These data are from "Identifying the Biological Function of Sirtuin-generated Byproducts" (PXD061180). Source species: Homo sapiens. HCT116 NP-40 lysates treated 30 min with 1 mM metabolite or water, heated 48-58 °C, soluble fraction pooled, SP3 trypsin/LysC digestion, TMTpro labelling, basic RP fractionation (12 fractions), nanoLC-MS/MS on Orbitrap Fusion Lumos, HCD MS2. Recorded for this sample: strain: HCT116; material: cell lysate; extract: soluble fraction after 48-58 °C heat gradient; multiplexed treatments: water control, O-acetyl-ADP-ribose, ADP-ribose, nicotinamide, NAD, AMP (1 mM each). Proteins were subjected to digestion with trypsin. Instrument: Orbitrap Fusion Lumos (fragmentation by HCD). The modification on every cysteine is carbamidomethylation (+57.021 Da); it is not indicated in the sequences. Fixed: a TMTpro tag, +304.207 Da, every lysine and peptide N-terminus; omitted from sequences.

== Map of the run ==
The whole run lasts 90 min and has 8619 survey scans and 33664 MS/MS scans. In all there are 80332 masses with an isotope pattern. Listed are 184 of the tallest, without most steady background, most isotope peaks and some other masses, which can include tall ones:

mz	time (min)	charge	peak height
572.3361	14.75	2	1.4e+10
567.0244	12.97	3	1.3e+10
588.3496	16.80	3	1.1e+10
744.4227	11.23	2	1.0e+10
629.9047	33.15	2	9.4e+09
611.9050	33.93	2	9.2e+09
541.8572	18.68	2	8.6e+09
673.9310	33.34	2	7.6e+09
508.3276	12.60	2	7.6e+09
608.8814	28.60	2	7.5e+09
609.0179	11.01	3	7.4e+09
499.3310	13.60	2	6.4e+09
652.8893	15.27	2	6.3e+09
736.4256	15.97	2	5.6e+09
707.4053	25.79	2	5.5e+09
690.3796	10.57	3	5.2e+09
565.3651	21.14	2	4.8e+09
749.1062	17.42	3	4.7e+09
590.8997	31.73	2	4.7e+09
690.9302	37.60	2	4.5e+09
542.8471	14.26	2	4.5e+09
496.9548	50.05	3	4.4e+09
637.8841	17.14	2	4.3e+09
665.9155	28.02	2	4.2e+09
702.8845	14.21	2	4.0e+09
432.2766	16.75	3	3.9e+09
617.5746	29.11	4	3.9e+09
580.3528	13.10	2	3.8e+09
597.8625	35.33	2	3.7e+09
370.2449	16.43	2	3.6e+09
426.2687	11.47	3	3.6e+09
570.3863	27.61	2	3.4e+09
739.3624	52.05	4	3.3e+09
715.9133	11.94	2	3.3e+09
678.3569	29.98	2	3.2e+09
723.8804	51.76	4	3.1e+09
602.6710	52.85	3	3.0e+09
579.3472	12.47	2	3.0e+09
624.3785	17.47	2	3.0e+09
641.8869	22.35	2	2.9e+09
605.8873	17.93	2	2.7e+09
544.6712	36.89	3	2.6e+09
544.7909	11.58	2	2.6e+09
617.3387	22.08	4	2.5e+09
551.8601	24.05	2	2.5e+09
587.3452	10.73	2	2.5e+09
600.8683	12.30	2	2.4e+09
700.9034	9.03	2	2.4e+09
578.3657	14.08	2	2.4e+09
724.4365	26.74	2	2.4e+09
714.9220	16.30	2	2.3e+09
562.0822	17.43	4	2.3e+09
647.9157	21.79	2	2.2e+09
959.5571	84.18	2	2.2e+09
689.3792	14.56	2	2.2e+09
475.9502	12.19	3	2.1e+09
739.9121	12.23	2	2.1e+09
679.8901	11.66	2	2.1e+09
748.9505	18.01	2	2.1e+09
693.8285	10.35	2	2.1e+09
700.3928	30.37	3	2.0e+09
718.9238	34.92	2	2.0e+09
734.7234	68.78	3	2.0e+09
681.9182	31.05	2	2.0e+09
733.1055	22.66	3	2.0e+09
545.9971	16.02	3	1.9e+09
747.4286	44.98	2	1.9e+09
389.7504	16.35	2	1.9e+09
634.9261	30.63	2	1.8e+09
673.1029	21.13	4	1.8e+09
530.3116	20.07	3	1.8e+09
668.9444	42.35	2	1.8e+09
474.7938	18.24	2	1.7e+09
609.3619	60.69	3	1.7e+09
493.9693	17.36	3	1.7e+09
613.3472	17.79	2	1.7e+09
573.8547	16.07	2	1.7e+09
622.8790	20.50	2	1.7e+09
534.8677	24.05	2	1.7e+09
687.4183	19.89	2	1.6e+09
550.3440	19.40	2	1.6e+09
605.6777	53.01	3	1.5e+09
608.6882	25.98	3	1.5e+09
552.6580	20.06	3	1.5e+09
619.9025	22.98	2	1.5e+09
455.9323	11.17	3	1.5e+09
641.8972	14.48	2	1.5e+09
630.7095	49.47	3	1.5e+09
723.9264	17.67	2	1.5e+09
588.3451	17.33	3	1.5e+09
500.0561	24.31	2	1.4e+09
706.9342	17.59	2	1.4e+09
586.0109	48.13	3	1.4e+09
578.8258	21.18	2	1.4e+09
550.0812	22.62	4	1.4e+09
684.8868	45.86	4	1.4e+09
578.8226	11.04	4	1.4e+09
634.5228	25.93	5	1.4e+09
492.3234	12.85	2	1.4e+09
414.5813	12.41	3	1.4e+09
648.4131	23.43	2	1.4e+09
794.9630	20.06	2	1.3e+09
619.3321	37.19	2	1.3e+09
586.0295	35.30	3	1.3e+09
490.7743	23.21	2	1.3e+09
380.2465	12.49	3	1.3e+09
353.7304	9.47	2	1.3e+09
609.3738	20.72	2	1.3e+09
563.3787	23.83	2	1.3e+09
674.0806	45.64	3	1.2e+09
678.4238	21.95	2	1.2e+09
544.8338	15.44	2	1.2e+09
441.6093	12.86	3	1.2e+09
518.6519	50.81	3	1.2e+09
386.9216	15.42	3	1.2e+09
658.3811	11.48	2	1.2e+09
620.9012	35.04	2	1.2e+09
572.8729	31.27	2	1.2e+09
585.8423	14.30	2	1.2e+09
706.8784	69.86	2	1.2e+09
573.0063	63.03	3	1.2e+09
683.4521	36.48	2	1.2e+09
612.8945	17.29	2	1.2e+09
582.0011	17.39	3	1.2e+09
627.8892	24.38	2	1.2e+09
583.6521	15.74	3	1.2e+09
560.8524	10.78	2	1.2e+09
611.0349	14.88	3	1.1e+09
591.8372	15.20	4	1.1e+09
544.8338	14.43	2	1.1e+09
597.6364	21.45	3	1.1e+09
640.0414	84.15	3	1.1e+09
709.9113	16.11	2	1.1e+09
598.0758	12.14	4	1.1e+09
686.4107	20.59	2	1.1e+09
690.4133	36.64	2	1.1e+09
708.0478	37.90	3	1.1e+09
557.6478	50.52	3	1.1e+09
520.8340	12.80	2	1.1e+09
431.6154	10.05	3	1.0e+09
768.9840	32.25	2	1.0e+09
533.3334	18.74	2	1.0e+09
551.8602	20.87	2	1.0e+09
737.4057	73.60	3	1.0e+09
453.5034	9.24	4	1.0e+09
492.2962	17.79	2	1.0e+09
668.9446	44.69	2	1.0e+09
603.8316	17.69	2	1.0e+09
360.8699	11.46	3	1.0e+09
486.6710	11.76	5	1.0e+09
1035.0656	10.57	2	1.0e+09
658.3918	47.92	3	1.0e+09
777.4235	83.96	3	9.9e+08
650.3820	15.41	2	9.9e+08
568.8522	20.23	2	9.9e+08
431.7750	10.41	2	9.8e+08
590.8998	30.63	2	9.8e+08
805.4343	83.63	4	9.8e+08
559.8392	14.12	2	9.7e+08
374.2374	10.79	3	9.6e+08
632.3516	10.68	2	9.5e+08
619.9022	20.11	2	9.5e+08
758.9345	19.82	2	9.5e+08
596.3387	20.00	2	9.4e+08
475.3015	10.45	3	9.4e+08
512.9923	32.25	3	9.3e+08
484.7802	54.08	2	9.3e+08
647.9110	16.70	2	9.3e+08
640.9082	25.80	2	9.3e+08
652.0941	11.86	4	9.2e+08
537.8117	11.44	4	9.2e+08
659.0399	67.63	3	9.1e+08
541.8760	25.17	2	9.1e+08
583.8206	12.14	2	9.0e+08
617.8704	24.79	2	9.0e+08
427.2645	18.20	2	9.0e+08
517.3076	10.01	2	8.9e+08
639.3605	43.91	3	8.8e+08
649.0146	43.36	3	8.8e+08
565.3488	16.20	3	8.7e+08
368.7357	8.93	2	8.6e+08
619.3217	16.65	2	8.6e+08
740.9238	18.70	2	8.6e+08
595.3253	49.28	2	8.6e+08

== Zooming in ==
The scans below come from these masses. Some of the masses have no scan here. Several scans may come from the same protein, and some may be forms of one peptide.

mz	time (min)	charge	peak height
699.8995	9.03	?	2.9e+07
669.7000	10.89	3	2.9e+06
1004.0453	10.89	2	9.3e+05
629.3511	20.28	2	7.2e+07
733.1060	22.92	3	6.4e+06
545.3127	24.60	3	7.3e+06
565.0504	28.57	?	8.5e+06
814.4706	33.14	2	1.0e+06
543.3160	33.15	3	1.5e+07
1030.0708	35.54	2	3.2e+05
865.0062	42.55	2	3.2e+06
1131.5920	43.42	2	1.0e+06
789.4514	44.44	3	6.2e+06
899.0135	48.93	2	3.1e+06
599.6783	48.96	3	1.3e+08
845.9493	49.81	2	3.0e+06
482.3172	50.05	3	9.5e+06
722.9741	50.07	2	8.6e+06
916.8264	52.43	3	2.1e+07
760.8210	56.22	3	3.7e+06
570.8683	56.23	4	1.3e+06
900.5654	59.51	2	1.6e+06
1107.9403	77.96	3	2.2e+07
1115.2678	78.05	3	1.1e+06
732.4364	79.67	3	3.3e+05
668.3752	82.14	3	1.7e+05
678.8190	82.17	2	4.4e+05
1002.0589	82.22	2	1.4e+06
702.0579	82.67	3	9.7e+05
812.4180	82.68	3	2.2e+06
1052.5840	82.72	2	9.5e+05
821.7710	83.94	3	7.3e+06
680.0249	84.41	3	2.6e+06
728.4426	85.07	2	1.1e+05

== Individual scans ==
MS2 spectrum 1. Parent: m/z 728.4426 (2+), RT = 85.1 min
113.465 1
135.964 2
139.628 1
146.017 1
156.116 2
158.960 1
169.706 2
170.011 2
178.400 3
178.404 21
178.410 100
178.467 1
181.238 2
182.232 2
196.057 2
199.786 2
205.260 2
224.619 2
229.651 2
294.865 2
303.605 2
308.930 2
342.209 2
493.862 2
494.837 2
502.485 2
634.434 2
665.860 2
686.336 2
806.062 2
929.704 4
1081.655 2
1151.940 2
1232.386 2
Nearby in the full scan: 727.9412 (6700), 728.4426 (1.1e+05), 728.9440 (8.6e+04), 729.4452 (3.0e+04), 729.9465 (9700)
Fragment matches: nothing assigned
Candidate: no peptide assigned

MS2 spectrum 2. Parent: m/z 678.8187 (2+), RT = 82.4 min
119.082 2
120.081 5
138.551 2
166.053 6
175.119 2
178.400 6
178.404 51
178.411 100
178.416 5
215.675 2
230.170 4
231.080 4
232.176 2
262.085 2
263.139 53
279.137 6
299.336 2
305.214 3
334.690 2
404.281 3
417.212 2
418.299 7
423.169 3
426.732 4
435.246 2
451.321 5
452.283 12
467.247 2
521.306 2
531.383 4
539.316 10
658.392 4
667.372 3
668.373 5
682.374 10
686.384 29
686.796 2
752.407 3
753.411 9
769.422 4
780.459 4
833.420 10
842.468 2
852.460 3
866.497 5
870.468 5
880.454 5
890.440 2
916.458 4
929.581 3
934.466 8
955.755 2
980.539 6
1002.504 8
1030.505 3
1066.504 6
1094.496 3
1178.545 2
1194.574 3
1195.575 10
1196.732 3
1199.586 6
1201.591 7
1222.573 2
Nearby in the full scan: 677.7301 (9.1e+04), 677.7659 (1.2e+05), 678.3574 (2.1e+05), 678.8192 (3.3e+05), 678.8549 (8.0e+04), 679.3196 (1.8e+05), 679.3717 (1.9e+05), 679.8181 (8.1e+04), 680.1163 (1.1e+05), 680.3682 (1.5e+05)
Fragment matches: 120.081 (Imm-F), 263.139 (y2), 305.214 (cleaved tag), 423.169 (y3), 452.283 (b1), 521.306 (b2-H2O), 539.316 (b2), 658.392 (a3), 668.373 (b3-H2O), 686.384 (b3), 769.422 (b4-CH4SO), 833.420 (b4), 870.468 (b5-CH4SO), 916.458 (b5-H2O), 934.466 (b5), 1030.505 (b6-CH4SO), 1066.504 (a6), 1094.496 (b6)
Candidate: FSFM(ox)TCPF [99%]

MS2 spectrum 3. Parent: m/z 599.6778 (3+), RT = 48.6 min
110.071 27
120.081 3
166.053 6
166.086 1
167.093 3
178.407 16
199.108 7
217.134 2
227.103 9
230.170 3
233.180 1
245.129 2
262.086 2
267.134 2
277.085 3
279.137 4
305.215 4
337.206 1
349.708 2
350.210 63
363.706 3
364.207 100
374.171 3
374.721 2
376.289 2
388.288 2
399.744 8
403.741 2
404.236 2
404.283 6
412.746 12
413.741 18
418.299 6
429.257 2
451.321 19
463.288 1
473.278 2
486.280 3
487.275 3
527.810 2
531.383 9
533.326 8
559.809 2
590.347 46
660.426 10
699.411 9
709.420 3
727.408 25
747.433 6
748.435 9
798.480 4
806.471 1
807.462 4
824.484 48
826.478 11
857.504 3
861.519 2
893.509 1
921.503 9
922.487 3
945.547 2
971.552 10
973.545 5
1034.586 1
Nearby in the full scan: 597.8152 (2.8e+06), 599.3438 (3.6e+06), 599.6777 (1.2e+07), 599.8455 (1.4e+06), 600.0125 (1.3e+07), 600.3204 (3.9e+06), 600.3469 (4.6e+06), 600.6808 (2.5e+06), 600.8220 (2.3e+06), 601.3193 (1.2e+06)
Fragment matches: 110.071 (Imm-H), 120.081 (Imm-F), 199.108 (int(PE-CO)), 217.134 (int(FP-CO)), 227.103 (int(PE)), 245.129 (int(FP)), 305.215 (cleaved tag), 364.207 (b4++), 374.171 (int(FPE)), 376.289 (a1), 403.741 (y4-H2O++), 404.236 (y4-NH3++), 404.283 (b1), 412.746 (y4++), 413.741 (b5++), 451.321 (y1), 486.280 (y5++), 487.275 (b6++), 533.326 (b2), 590.347 (b3), 699.411 (a4), 709.420 (y3-H2O), 727.408 (b4), 798.480 (a5), 806.471 (y4-H2O), 807.462 (y4-NH3), 824.484 (y4), 826.478 (b5), 945.547 (a6), 971.552 (y5), 973.545 (b6)
Candidate: VEGHVFPEFK [99%]

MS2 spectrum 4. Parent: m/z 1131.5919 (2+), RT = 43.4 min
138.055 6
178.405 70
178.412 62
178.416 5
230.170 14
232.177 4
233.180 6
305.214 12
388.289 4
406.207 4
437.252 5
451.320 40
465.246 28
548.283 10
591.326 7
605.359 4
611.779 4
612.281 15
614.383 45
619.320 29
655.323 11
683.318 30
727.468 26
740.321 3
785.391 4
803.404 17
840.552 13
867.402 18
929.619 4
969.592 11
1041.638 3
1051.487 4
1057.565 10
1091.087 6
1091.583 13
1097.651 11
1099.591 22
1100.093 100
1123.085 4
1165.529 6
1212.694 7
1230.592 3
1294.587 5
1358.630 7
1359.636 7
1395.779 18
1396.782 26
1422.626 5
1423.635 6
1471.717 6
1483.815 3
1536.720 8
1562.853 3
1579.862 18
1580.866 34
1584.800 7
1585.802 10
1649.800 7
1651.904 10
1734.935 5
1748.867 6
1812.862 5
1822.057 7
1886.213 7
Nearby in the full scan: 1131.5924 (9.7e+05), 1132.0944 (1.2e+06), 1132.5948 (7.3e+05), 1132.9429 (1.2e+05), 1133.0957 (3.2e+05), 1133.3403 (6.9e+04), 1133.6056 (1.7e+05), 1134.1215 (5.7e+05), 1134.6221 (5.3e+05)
Fragment matches: 305.214 (cleaved tag), 437.252 (a1), 451.320 (y1), 465.246 (b1), 548.283 (b2-CH4SO), 612.281 (b2), 614.383 (y2), 619.320 (b3-CH4SO), 655.323 (a3), 683.318 (b3), 727.468 (y3), 803.404 (b5-CH4SO), 840.552 (y4), 867.402 (b5), 969.592 (y5), 1051.487 (b7), 1097.651 (y7), 1099.591 (p-CH4SO++), 1123.085 (p-NH3++), 1165.529 (b8), 1358.630 (b11-CH4SO), 1359.636 (b11-CH4SO isotope), 1395.779 (y10), 1396.782 (y10 isotope), 1422.626 (b11), 1423.635 (b11 isotope), 1471.717 (b12-CH4SO), 1579.862 (y12), 1580.866 (y12 isotope), 1584.800 (b13-CH4SO), 1585.802 (b13-CH4SO isotope)
Candidate: CM(ox)APSPSNGAELLYK [99%]

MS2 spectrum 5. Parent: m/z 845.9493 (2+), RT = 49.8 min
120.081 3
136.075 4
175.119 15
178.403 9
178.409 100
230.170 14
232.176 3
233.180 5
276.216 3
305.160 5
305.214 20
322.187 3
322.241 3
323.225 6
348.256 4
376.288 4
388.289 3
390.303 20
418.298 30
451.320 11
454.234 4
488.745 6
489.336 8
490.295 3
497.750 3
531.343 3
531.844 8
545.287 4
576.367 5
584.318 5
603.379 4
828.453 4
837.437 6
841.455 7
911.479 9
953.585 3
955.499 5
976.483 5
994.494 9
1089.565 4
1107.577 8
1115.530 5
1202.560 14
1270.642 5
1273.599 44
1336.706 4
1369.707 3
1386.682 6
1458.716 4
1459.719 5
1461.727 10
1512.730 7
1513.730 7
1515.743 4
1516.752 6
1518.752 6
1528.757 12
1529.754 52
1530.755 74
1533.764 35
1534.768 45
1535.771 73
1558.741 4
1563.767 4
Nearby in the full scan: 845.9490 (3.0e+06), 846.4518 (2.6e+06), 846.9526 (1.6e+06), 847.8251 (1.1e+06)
Fragment matches: 120.081 (Imm-F), 136.075 (Imm-Y), 175.119 (y1), 305.160 (y2-NH3), 305.214 (cleaved tag), 322.187 (y2), 390.303 (a1), 418.298 (b1), 489.336 (b2), 576.367 (b3), 584.318 (y4), 837.437 (p-NH3++), 841.455 (y7), 955.499 (y8), 976.483 (b7-H2O), 994.494 (b7), 1089.565 (b8-H2O), 1107.577 (b8), 1115.530 (y9), 1202.560 (y10), 1270.642 (b9), 1273.599 (y11), 1369.707 (b10)
Candidate: IASCNGSIYVFR [99%]

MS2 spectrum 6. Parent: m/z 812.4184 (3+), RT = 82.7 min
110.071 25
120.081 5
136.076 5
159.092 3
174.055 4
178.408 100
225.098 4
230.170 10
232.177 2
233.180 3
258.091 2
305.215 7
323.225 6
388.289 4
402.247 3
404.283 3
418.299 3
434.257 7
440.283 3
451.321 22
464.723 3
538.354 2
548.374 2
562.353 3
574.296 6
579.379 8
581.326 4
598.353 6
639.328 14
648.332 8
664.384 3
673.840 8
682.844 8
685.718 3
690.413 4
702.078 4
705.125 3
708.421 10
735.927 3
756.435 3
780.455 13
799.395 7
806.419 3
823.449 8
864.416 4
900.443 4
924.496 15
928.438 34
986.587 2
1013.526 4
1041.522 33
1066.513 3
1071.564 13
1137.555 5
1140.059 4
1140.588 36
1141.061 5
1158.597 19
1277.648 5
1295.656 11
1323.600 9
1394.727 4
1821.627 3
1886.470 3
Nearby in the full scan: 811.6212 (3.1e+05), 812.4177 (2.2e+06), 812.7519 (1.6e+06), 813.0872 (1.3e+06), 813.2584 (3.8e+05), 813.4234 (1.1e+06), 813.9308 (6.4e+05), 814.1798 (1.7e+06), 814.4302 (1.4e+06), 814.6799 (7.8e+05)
Fragment matches: 110.071 (Imm-H), 120.081 (Imm-F), 159.092 (Imm-W), 225.098 (int(HS)), 305.215 (cleaved tag), 434.257 (b1), 451.321 (y1), 562.353 (y2-NH3), 579.379 (y2), 581.326 (b2), 639.328 (b7++), 648.332 (y8++), 673.840 (b8-H2O++), 682.844 (b8++), 690.413 (y3-H2O), 708.421 (y3), 799.395 (b3), 806.419 (p-H2O+++), 823.449 (y4), 864.416 (b11++), 900.443 (a4), 924.496 (y5), 928.438 (b4), 1013.526 (a5), 1041.522 (b5), 1071.564 (y6), 1140.588 (b6), 1158.597 (y7), 1277.648 (b7), 1295.656 (y8), 1394.727 (y9)
Candidate: EFW(diox)EIVHSFTDEQK [90%]

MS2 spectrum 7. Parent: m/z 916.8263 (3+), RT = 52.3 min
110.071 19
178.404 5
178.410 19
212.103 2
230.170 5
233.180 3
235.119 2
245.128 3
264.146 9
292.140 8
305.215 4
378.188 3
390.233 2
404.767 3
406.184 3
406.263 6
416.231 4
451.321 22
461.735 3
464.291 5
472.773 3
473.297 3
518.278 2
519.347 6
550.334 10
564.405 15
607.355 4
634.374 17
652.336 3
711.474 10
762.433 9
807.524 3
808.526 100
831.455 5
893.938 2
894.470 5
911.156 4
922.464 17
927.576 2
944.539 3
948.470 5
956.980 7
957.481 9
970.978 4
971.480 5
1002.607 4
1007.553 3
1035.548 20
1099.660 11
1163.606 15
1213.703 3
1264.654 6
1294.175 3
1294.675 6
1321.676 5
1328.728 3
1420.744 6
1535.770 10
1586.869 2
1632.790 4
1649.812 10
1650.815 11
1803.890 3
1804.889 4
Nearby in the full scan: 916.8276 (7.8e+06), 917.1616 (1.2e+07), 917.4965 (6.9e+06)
Fragment matches: 110.071 (Imm-H), 212.103 (int(NP)), 235.119 (int(HP)), 245.128 (int(PF)), 292.140 (int(PGH)), 305.215 (cleaved tag), 404.767 (y4++), 406.184 (int(NPGH)), 406.263 (b1), 451.321 (y1), 473.297 (y5++), 519.347 (b2), 550.334 (y7++), 564.405 (y2), 607.355 (y8++), 634.374 (b3), 711.474 (y3), 762.433 (b4), 808.526 (y4), 894.470 (a5), 911.156 (p-NH3+++), 922.464 (b5), 970.978 (b15++), 971.480 (b15++ isotope), 1002.607 (y6), 1007.553 (a6), 1035.548 (b6), 1099.660 (y7), 1163.606 (b7), 1213.703 (y8), 1264.654 (b8), 1321.676 (b9), 1328.728 (y9), 1420.744 (b10), 1535.770 (b11), 1632.790 (b12-NH3), 1649.812 (b12), 1650.815 (b12 isotope), 1803.890 (b14), 1804.889 (b14 isotope)
Candidate: TLDQCIQTGVDNPGHPFIK [99%]

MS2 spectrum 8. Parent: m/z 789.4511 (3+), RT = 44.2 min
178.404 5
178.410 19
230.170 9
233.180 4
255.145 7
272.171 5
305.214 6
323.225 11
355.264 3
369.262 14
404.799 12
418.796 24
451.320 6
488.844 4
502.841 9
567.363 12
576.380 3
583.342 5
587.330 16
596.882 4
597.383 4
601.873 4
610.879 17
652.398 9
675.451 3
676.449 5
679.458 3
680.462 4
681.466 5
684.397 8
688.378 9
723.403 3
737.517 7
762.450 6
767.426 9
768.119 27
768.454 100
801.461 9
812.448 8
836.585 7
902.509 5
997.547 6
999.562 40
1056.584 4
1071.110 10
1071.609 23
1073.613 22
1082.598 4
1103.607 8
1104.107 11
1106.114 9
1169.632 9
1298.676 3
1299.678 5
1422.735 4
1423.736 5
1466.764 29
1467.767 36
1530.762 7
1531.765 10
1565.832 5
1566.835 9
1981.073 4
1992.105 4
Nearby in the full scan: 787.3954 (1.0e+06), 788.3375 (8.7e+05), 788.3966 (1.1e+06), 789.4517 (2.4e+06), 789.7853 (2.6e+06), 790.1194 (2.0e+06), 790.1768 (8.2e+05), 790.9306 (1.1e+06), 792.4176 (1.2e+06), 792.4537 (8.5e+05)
Fragment matches: 255.145 (y2-NH3), 272.171 (y2), 305.214 (cleaved tag), 369.262 (b1++), 418.796 (b2++), 502.841 (b4++), 567.363 (b5++), 587.330 (y5), 601.873 (b6-H2O++), 610.879 (b6++), 684.397 (b7++), 688.378 (y6), 737.517 (b1), 768.119 (p-CH4SO+++), 801.461 (y7), 836.585 (b2), 902.509 (y8), 999.562 (y9), 1082.598 (y10-CH4SO), 1169.632 (y11-CH4SO), 1298.676 (y12-CH4SO), 1299.678 (y12-CH4SO isotope), 1466.764 (y14-CH4SO), 1467.767 (y14-CH4SO isotope), 1530.762 (y14), 1531.765 (y14 isotope), 1565.832 (y15-CH4SO), 1566.835 (y15-CH4SO isotope)
Candidate: KVPAESM(ox)PTLTPAFPR [99%]

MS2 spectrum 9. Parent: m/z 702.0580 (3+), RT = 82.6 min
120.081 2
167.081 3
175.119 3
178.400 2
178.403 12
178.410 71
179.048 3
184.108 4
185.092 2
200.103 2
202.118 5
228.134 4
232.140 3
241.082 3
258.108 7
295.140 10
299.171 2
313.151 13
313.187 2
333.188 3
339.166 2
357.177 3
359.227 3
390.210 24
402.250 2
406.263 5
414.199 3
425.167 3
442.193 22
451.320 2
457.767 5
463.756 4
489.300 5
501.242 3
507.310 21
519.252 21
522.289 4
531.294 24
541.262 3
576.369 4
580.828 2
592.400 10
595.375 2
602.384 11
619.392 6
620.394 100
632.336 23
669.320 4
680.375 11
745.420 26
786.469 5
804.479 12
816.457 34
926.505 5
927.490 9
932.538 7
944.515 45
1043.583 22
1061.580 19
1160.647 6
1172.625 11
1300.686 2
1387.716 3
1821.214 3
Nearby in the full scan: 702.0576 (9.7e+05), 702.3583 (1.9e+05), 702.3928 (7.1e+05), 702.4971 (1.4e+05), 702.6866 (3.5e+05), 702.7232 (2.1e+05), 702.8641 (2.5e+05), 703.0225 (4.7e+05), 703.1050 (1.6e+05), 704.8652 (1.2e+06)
Fragment matches: 167.081 (int(PS-H2O)), 175.119 (y1), 185.092 (int(PS)), 200.103 (int(QA)), 228.134 (int(VQ)), 232.140 (y2), 258.108 (int(QE)), 295.140 (int(PSQ-H2O)), 299.171 (int(VQA)), 313.151 (int(PSQ)), 313.187 (int(QAL)), 333.188 (y3), 339.166 (int(QEV-H2O)), 357.177 (int(QEV)), 390.210 (y4), 406.263 (b1), 442.193 (int(PSQE)), 463.756 (y9-H2O++), 489.300 (b2-H2O), 501.242 (y5-H2O), 507.310 (b2), 519.252 (y5), 541.262 (int(PSQEV)), 592.400 (a3), 602.384 (b3-H2O), 620.394 (b3), 632.336 (y6), 669.320 (int(PSQEVQ)), 745.420 (y7), 786.469 (b5-H2O), 804.479 (b5), 816.457 (y8), 926.505 (y9-H2O), 927.490 (y9-NH3), 932.538 (b6), 944.515 (y9), 1043.583 (y10), 1061.580 (b7), 1160.647 (b8), 1172.625 (y11), 1300.686 (y12), 1387.716 (y13)
Candidate: TTLPSQEVQALLEGTGR [99%]

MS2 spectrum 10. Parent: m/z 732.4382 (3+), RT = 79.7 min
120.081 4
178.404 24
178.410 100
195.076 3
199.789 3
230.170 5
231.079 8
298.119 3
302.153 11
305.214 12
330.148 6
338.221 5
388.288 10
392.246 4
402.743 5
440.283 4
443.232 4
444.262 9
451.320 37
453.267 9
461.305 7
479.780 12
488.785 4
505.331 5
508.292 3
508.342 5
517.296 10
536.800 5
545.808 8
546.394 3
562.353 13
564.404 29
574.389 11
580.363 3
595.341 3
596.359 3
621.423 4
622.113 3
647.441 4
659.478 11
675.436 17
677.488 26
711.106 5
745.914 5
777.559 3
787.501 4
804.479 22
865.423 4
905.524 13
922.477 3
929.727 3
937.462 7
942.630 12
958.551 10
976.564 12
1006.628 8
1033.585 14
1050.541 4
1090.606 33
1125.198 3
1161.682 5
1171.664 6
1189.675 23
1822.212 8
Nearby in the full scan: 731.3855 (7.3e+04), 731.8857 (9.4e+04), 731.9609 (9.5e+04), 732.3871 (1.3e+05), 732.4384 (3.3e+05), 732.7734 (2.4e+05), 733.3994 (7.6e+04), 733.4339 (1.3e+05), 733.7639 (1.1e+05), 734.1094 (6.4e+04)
Fragment matches: 305.214 (cleaved tag), 330.148 (int(MTP)), 392.246 (b1), 443.232 (int(MTPL)), 451.320 (y1), 505.331 (b2), 546.394 (y2-H2O), 562.353 (b3), 564.404 (y2), 647.441 (a4), 659.478 (y3-H2O), 675.436 (b4), 677.488 (y3), 804.479 (b5), 905.524 (b6), 958.551 (b7-H2O), 976.564 (b7), 1006.628 (y6), 1033.585 (b8), 1090.606 (b9), 1161.682 (a10), 1171.664 (b10-H2O), 1189.675 (b10)
Candidate: SLGIETAGGVMTPLIK [99%]

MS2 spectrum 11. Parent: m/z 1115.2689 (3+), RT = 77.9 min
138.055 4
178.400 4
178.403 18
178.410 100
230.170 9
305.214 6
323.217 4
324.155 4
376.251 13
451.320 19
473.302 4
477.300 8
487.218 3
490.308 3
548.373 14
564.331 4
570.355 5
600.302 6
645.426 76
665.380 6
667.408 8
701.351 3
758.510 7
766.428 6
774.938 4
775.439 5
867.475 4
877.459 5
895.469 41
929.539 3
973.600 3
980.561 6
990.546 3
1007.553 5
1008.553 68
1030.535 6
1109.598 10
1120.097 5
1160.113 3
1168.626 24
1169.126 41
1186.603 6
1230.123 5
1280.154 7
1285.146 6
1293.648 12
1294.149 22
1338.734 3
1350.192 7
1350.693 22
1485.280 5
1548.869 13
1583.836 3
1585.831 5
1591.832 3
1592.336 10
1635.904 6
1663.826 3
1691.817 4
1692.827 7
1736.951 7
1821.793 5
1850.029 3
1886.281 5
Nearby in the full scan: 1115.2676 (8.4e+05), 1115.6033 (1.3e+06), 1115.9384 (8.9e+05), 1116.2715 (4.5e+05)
Fragment matches: nothing assigned
Candidate: unknown

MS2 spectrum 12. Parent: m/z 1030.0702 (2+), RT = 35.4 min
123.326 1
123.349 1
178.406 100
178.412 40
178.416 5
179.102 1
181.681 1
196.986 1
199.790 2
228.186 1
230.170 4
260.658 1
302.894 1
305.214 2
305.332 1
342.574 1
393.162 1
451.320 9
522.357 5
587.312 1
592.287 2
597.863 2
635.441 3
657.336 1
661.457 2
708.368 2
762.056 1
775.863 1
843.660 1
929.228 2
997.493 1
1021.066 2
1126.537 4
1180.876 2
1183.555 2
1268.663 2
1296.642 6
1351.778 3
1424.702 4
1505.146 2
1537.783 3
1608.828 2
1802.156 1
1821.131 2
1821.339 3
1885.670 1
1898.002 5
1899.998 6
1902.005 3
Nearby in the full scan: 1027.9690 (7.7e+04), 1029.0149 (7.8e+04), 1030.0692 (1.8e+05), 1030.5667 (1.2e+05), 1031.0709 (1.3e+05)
Fragment matches: 305.214 (cleaved tag), 451.320 (y1), 522.357 (y2), 635.441 (y3), 708.368 (b4), 997.493 (b7), 1021.066 (p-H2O++), 1126.537 (b8), 1183.555 (b9), 1296.642 (b10), 1351.778 (y10), 1424.702 (b11), 1537.783 (b12), 1608.828 (b13)
Candidate: GSCVSTTEGIQLAK [99%]

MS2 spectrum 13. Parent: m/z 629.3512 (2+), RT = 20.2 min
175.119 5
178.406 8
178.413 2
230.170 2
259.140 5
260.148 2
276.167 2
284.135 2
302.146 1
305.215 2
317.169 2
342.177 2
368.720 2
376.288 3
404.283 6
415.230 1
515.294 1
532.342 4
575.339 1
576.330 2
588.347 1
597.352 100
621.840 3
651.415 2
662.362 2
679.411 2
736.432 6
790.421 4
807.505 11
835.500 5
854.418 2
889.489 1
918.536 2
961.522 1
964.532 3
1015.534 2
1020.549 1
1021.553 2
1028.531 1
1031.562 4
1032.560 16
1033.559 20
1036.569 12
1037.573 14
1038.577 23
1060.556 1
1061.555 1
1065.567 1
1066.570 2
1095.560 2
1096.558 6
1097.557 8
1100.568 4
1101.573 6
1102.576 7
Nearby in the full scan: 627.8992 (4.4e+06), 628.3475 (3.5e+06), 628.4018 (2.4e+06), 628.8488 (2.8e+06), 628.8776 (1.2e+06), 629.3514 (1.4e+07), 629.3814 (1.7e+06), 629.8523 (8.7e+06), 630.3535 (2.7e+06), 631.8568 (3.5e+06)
Fragment matches: 175.119 (y1), 259.140 (y2-NH3), 276.167 (y2), 305.215 (cleaved tag), 376.288 (a1), 404.283 (b1), 515.294 (y5-CH4SO), 532.342 (b2), 597.352 (p-CH4SO++), 651.415 (a3), 662.362 (y6-CH4SO), 679.411 (b3), 736.432 (b4), 790.421 (y7-CH4SO), 807.505 (a5), 835.500 (b5), 854.418 (y7), 918.536 (b6-CH4SO), 964.532 (b6-H2O), 1065.567 (b7-H2O), 1066.570 (b7-H2O isotope)
Candidate: VQFGVM(ox)TR [90%]

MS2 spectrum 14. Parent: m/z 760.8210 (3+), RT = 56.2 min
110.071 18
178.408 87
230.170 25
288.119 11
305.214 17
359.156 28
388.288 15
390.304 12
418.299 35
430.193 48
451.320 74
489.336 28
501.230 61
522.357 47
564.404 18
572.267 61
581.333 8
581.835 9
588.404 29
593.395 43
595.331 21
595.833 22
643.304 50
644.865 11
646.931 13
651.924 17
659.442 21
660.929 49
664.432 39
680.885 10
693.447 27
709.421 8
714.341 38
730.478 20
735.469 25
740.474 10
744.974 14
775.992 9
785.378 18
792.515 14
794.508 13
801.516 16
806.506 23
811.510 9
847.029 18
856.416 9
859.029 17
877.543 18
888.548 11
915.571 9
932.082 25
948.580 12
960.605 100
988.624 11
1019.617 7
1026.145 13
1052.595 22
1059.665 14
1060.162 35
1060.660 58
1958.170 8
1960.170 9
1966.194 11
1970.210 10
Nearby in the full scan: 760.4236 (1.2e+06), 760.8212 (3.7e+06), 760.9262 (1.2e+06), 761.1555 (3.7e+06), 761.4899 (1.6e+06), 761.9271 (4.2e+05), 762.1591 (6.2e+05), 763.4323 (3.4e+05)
Fragment matches: 305.214 (cleaved tag), 390.304 (a1), 418.299 (b1), 451.320 (y1), 489.336 (b2), 564.404 (y2), 588.404 (b3), 651.924 (b8-H2O++), 659.442 (b4), 660.929 (b8++), 693.447 (y3), 730.478 (b5), 740.474 (y8++), 744.974 (b10++), 775.992 (y9++), 792.515 (y4), 794.508 (b11++), 801.516 (b6), 811.510 (y10++), 847.029 (y11++), 859.029 (b12++), 888.548 (b7), 915.571 (b13++), 932.082 (y13++), 960.605 (y6)
Candidate: IAVAAASKPAVEIK [99%]

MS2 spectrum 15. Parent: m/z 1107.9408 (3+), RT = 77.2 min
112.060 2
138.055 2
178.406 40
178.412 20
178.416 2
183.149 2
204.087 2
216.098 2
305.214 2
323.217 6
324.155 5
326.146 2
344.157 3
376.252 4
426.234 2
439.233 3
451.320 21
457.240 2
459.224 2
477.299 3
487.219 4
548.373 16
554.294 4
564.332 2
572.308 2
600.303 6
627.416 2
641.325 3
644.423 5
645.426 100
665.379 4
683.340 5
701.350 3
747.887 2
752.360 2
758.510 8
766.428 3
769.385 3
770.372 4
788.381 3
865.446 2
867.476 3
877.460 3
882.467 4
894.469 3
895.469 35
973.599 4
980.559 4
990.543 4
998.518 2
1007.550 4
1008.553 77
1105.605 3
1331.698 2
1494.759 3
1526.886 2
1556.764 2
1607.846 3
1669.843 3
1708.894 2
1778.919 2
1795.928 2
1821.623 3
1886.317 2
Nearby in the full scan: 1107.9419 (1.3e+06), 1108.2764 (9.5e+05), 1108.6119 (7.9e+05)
Fragment matches: 216.098 (int(SQ)), 305.214 (cleaved tag), 323.217 (y3++), 324.155 (int(PPE)), 326.146 (int(SQQ-H2O)), 344.157 (int(SQQ)), 376.252 (b1), 426.234 (int(PLSQ)), 451.320 (y1), 457.240 (int(LSQQ)), 477.299 (b2), 487.219 (int(PPEY)), 548.373 (y2), 554.294 (int(PLSQQ)), 564.332 (b3), 600.303 (int(PPEYL)), 627.416 (y3-H2O), 641.325 (int(PLSQQS)), 645.426 (y3), 665.379 (b4), 701.350 (int(PPEYLT)), 758.510 (y4), 766.428 (b5), 867.476 (a6), 877.460 (b6-H2O), 895.469 (b6), 973.599 (y6), 980.559 (a7), 990.543 (b7-H2O), 1008.553 (b7), 1105.605 (b8), 1331.698 (b10), 1494.759 (b11), 1526.886 (y11), 1607.846 (b12), 1708.894 (b13), 1795.928 (b14)
Candidate: ATSTTELPPEYLTSPLSQQSQLPPK [99%]

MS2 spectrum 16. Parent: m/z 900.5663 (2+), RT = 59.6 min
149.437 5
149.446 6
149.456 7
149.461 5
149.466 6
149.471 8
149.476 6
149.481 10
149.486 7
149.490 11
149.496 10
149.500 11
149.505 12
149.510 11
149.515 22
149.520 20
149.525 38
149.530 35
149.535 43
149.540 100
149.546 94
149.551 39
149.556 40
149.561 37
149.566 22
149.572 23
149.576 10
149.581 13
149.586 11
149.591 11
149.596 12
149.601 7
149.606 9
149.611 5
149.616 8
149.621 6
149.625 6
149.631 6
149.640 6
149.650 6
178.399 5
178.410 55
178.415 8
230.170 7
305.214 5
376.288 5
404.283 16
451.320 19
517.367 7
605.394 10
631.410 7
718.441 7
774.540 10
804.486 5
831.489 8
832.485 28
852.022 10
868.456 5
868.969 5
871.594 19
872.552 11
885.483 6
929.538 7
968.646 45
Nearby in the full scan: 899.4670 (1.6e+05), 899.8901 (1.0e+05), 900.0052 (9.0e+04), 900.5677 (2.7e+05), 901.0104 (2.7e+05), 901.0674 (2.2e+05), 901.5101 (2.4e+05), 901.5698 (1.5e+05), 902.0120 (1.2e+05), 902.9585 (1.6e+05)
Fragment matches: 305.214 (cleaved tag), 376.288 (a1), 404.283 (b1), 451.320 (y1), 517.367 (b2), 631.410 (b3), 718.441 (b4), 774.540 (y4), 804.486 (a5), 832.485 (b5), 871.594 (y5), 929.538 (b6), 968.646 (y6)
Candidate: VLNSNPPPIIK [99%]

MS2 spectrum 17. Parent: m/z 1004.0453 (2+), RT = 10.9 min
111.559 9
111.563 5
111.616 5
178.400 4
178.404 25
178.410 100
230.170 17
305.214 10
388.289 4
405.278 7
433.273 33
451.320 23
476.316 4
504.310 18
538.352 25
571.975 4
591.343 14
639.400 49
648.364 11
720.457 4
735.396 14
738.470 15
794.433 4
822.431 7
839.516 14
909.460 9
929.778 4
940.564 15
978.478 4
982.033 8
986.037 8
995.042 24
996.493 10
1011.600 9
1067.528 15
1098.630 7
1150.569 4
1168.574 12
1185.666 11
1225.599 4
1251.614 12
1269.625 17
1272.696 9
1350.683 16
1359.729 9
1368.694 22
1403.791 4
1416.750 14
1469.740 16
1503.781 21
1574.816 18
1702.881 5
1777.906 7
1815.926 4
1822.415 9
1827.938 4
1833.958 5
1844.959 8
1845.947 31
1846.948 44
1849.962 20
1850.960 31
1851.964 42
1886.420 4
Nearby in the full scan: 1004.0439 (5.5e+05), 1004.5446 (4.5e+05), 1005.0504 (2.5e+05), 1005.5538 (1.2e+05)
Fragment matches: 305.214 (cleaved tag), 405.278 (a1), 433.273 (b1), 451.320 (y1), 476.316 (a2), 504.310 (b2), 538.352 (y2), 591.343 (b3), 639.400 (y3), 648.364 (b4), 720.457 (y4-H2O), 735.396 (b5), 738.470 (y4), 794.433 (a6), 822.431 (b6), 839.516 (y5), 909.460 (b7), 940.564 (y6), 978.478 (b8-H2O), 995.042 (p-H2O++), 996.493 (b8), 1011.600 (y7), 1067.528 (b9), 1098.630 (y8), 1150.569 (b10-H2O), 1168.574 (b10), 1185.666 (y9), 1251.614 (b11-H2O), 1269.625 (b11), 1272.696 (y10), 1350.683 (b12-H2O), 1359.729 (y11), 1368.694 (b12), 1416.750 (y12), 1469.740 (b13), 1503.781 (y13), 1574.816 (y14)
Candidate: QASGSSSSATTVTSK [99%]

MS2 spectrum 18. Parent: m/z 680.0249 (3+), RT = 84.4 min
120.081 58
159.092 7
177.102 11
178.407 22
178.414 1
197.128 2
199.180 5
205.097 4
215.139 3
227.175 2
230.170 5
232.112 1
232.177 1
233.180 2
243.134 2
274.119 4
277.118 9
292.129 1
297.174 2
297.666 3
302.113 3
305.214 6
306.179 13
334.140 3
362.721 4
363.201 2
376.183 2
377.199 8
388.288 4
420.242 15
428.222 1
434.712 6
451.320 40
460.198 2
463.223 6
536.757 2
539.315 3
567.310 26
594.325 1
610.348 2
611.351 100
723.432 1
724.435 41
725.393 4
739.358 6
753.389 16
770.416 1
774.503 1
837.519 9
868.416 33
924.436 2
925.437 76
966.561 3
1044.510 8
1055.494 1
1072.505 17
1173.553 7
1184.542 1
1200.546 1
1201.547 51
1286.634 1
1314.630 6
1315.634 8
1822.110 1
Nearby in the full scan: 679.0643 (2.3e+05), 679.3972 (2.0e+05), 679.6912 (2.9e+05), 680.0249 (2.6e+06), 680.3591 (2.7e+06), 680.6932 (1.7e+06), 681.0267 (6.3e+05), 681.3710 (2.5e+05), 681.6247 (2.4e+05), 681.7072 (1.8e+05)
Fragment matches: 120.081 (Imm-F), 159.092 (Imm-W), 177.102 (int(GF-CO)), 199.180 (int(II-CO)), 205.097 (int(GF)), 215.139 (int(EI-CO)), 227.175 (int(II)), 243.134 (int(EI)), 274.119 (int(WD-CO)), 277.118 (int(FE)), 297.666 (y2-NH3++), 302.113 (int(WD)), 305.214 (cleaved tag), 306.179 (y2++), 334.140 (int(GFE)), 362.721 (y3++), 420.242 (b1), 451.320 (y1), 539.315 (a2), 567.310 (b2), 594.325 (y2-NH3), 611.351 (y2), 724.435 (y3), 725.393 (a3), 753.389 (b3), 837.519 (y4), 868.416 (b4), 925.437 (b5), 966.561 (y5), 1044.510 (a6), 1072.505 (b6), 1173.553 (a7), 1201.547 (b7), 1286.634 (a8), 1314.630 (b8), 1315.634 (b8 isotope)
Candidate: DFWDGFEIICK [99%]

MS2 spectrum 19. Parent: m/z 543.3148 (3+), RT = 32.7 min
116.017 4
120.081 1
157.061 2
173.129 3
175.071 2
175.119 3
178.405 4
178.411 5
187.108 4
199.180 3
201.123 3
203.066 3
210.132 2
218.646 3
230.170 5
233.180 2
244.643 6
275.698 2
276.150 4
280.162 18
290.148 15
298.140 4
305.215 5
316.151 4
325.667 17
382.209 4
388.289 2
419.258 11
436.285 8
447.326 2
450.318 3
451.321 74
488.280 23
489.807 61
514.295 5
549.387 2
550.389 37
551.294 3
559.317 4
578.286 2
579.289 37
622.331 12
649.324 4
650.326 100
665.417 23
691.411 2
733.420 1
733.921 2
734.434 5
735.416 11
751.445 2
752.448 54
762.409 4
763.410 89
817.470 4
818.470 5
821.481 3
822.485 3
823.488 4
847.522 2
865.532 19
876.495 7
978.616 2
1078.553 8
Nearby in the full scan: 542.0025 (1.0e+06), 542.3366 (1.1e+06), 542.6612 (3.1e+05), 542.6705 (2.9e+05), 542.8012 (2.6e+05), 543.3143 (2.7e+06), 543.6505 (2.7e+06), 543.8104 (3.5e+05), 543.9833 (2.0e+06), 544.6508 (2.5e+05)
Fragment matches: 173.129 (int(IS-CO)), 175.071 (int(SD-CO)), 201.123 (int(IS)), 203.066 (int(SD)), 275.698 (y2++), 298.140 (int(ISD-H2O)), 305.215 (cleaved tag), 316.151 (int(ISD)), 419.258 (b1), 451.321 (y1), 489.807 (y6++), 550.389 (y2), 551.294 (a2), 579.289 (b2), 622.331 (a3), 650.326 (b3), 665.417 (y3), 734.434 (y4-H2O), 735.416 (y4-NH3), 752.448 (y4), 763.410 (b4), 847.522 (y5-H2O), 865.532 (y5), 876.495 (b5), 978.616 (y6), 1078.553 (b7)
Candidate: NCAIISDVK [99%]

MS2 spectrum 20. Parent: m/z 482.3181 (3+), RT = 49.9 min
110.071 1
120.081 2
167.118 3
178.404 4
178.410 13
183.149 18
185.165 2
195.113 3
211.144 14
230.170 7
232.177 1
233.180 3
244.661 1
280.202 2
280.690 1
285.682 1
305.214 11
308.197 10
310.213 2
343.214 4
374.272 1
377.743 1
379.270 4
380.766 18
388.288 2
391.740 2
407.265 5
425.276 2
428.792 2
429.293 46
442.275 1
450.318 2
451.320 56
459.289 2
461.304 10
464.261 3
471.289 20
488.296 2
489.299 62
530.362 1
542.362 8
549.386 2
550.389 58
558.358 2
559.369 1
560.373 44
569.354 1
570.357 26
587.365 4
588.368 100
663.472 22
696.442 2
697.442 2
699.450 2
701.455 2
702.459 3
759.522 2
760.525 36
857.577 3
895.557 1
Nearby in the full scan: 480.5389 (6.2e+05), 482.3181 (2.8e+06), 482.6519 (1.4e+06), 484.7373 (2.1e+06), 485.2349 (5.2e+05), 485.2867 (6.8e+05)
Fragment matches: 167.118 (int(PP-CO)), 183.149 (int(PL-CO)), 195.113 (int(PP)), 211.144 (int(PL)), 305.214 (cleaved tag), 308.197 (int(PPL)), 310.213 (int(PLV)), 374.272 (a1), 380.766 (y4++), 407.265 (int(VPPL)), 429.293 (y5++), 451.320 (y1), 461.304 (a2), 471.289 (b2-H2O), 489.299 (b2), 550.389 (y2), 560.373 (a3), 570.357 (b3-H2O), 588.368 (b3), 663.472 (y3), 760.525 (y4), 857.577 (y5), 895.557 (b6)
Candidate: PSVPPLVK [99%]

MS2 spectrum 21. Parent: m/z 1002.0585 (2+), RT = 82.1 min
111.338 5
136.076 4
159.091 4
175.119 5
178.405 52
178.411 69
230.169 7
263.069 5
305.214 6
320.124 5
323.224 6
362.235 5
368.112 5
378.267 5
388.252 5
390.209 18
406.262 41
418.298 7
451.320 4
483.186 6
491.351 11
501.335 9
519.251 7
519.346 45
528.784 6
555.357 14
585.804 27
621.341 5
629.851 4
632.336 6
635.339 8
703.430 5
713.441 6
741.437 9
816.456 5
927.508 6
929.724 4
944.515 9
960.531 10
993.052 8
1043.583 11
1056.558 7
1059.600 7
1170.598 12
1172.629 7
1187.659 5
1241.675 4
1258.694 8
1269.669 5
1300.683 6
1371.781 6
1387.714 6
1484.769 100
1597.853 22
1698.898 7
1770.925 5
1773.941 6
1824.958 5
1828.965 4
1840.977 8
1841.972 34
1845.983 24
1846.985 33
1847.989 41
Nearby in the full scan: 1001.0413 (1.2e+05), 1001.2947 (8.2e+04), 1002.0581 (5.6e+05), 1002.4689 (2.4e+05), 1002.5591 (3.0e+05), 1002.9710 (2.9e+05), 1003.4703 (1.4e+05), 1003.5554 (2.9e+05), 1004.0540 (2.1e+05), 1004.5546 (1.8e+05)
Compared with scan 9, the neutral mass is about 101.05 Da lighter. Shared peaks include that scan's y5, y6, y8, y9, y10, y11, y12 and y13. Moved by the same mass: scan 9's b3 to 519.346 (b2 here), b5 to 703.430 (b4 here), b7 to 960.531 (b6 here), b8 to 1059.600 (b7 here).
Fragment matches: 175.119 (y1), 305.214 (cleaved tag), 378.267 (a1), 390.209 (y4), 406.262 (b1), 491.351 (a2), 501.335 (b2-H2O), 519.251 (y5), 519.346 (b2), 632.336 (y6), 703.430 (b4), 816.456 (y8), 944.515 (y9), 960.531 (b6), 993.052 (p-H2O++), 1043.583 (y10), 1059.600 (b7), 1172.629 (y11), 1187.659 (b8), 1241.675 (b9-NH3), 1258.694 (b9), 1300.683 (y12), 1371.781 (b10), 1387.714 (y13), 1484.769 (y14), 1597.853 (y15)
Candidate: TLPSQEVQALLEGTGR [99%]

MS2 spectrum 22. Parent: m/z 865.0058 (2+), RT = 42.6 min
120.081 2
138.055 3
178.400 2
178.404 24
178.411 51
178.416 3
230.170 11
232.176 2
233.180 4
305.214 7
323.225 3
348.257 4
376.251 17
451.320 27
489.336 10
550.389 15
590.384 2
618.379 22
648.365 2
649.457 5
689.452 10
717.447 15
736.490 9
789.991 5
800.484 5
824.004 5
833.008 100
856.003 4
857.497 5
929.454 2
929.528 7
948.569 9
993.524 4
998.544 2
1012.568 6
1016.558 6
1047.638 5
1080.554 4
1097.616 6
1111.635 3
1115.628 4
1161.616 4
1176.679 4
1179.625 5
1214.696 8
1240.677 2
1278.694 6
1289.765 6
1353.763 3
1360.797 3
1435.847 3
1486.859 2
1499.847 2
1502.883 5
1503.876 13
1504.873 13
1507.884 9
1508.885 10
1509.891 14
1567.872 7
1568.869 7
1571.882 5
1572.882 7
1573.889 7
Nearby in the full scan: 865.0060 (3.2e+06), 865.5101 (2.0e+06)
Fragment matches: 305.214 (cleaved tag), 348.257 (a1), 376.251 (b1), 451.320 (y1), 489.336 (b2), 550.389 (y2), 590.384 (a3), 618.379 (b3), 649.457 (y3), 689.452 (a4), 717.447 (b4), 736.490 (y4), 800.484 (b5-CH4SO), 833.008 (p-CH4SO++), 856.003 (p-H2O++), 929.528 (b6-CH4SO), 948.569 (y6-CH4SO), 993.524 (b6), 1012.568 (y6), 1016.558 (b7-CH4SO), 1047.638 (y7-CH4SO), 1080.554 (b7), 1111.635 (y7), 1115.628 (b8-CH4SO), 1161.616 (b8-H2O), 1176.679 (y8-CH4SO), 1179.625 (b8), 1214.696 (b9-CH4SO), 1240.677 (y8), 1278.694 (b9), 1289.765 (y9-CH4SO), 1353.763 (y9)
Candidate: ALEVM(ox)ESVVK [99%]

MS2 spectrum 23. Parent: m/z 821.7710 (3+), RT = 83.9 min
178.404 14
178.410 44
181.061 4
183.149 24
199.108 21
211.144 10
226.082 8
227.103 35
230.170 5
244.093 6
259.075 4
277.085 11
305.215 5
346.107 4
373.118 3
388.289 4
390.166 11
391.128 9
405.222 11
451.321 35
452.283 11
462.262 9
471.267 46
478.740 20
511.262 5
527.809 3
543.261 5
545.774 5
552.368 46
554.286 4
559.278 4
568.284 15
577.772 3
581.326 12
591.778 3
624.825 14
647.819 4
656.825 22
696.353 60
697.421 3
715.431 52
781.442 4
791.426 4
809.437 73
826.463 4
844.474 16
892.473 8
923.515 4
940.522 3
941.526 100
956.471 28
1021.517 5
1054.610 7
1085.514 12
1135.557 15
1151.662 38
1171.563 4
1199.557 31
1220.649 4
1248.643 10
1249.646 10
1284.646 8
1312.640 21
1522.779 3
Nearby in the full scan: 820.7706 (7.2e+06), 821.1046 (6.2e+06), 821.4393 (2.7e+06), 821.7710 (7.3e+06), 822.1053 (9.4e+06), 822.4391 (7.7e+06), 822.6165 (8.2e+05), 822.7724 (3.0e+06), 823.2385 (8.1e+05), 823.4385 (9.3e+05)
Fragment matches: 183.149 (int(LP-CO)), 199.108 (int(PE-CO)), 211.144 (int(LP)), 226.082 (int(EN-H2O)), 227.103 (int(PE)), 244.093 (int(EN)), 259.075 (int(M(ox)E-H2O)), 277.085 (int(M(ox)E)), 305.215 (cleaved tag), 373.118 (int(M(ox)EN-H2O)), 390.166 (int(LM(ox)E)), 391.128 (int(M(ox)EN)), 451.321 (y1), 452.283 (b1), 462.262 (y5-H2O++), 471.267 (y5++), 527.809 (y6++), 552.368 (y2), 581.326 (b2), 696.353 (b3), 697.421 (y3-H2O), 715.431 (y3), 781.442 (a4), 791.426 (b4-H2O), 809.437 (b4), 826.463 (y4-H2O), 844.474 (y4), 892.473 (b5-CH4SO), 923.515 (y5-H2O), 941.526 (y5), 956.471 (b5), 1021.517 (b6-CH4SO), 1054.610 (y6), 1085.514 (b6), 1135.557 (b7-CH4SO), 1151.662 (y7), 1171.563 (a7), 1199.557 (b7), 1248.643 (b8-CH4SO), 1249.646 (b8-CH4SO isotope), 1284.646 (a8), 1312.640 (b8), 1522.779 (b10)
Candidate: FEDLM(ox)ENLPLPEYTK [99%]

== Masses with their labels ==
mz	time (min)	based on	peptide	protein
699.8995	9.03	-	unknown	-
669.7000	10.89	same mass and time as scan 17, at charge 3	QASGSSSSATTVTSK	KDM3B
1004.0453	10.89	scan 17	QASGSSSSATTVTSK	KDM3B
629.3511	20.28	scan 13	VQFGVM(ox)TR	HGS
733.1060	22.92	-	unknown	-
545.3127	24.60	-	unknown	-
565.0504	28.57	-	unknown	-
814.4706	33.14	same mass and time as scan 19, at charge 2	NCAIISDVK	KDM3B
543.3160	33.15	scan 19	NCAIISDVK	KDM3B
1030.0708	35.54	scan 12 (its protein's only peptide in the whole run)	GSCVSTTEGIQLAK	RHOBTB3 (rests on one peptide)
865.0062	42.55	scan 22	ALEVM(ox)ESVVK	HGS
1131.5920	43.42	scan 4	CM(ox)APSPSNGAELLYK	REEP5
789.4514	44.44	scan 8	KVPAESM(ox)PTLTPAFPR	KDM3B
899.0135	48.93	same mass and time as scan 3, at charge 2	VEGHVFPEFK	HGS
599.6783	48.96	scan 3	VEGHVFPEFK	HGS
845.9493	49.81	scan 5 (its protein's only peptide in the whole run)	IASCNGSIYVFR	KBTBD4 (rests on one peptide)
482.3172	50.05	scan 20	PSVPPLVK	NDC1
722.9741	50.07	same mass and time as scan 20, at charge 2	PSVPPLVK	NDC1
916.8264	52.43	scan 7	TLDQCIQTGVDNPGHPFIK	CKMT1A (or a close relative)
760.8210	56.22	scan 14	IAVAAASKPAVEIK	CRABP2
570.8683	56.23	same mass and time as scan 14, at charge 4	IAVAAASKPAVEIK	CRABP2
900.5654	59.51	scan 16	VLNSNPPPIIK	NDC1
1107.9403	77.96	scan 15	ATSTTELPPEYLTSPLSQQSQLPPK	HGS
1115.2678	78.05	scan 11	unknown	-
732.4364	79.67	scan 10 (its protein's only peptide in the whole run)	SLGIETAGGVMTPLIK	HSPA2 (rests on one peptide)
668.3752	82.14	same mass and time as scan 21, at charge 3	TLPSQEVQALLEGTGR	CCS
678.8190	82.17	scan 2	FSFM(ox)TCPF	UBE3A
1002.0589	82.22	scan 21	TLPSQEVQALLEGTGR	CCS
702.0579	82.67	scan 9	TTLPSQEVQALLEGTGR	CCS
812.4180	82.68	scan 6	EFW(diox)EIVHSFTDEQK	UBE3A
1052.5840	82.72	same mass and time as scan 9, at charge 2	TTLPSQEVQALLEGTGR	CCS
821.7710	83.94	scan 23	FEDLM(ox)ENLPLPEYTK	KDM3B
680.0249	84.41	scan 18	DFWDGFEIICK	KDM3B
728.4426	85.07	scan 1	unknown	-

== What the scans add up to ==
- Scans 2 and 6: 2 peptides of Ubiquitin-protein ligase E3A (UBE3A, Q05086). These scans cover residues 475-482 and 789-802 of its 875 residues.
- Scans 3, 13, 15 and 22: 4 peptides of Hepatocyte growth factor-regulated tyrosine kinase substrate (HGS, O14964). These scans cover residues 64-73, 137-146, 171-178 and 227-251 of its 777 residues.
- Scans 8, 17, 18, 19 and 23: 5 peptides of Lysine-specific demethylase 3B (KDM3B, Q7LBC6). These scans cover residues 592-607, 655-669, 1450-1458, 1461-1471 and 1502-1516 of its 1761 residues.
- Scans 9 and 21: 2 peptides of Copper chaperone for superoxide dismutase (CCS, O14618). These scans cover residues 55-71 of its 274 residues.
- Scans 16 and 20: 2 peptides of Nucleoporin NDC1 (NDC1, Q9BTX1). These scans cover residues 318-328 and 423-430 of its 674 residues.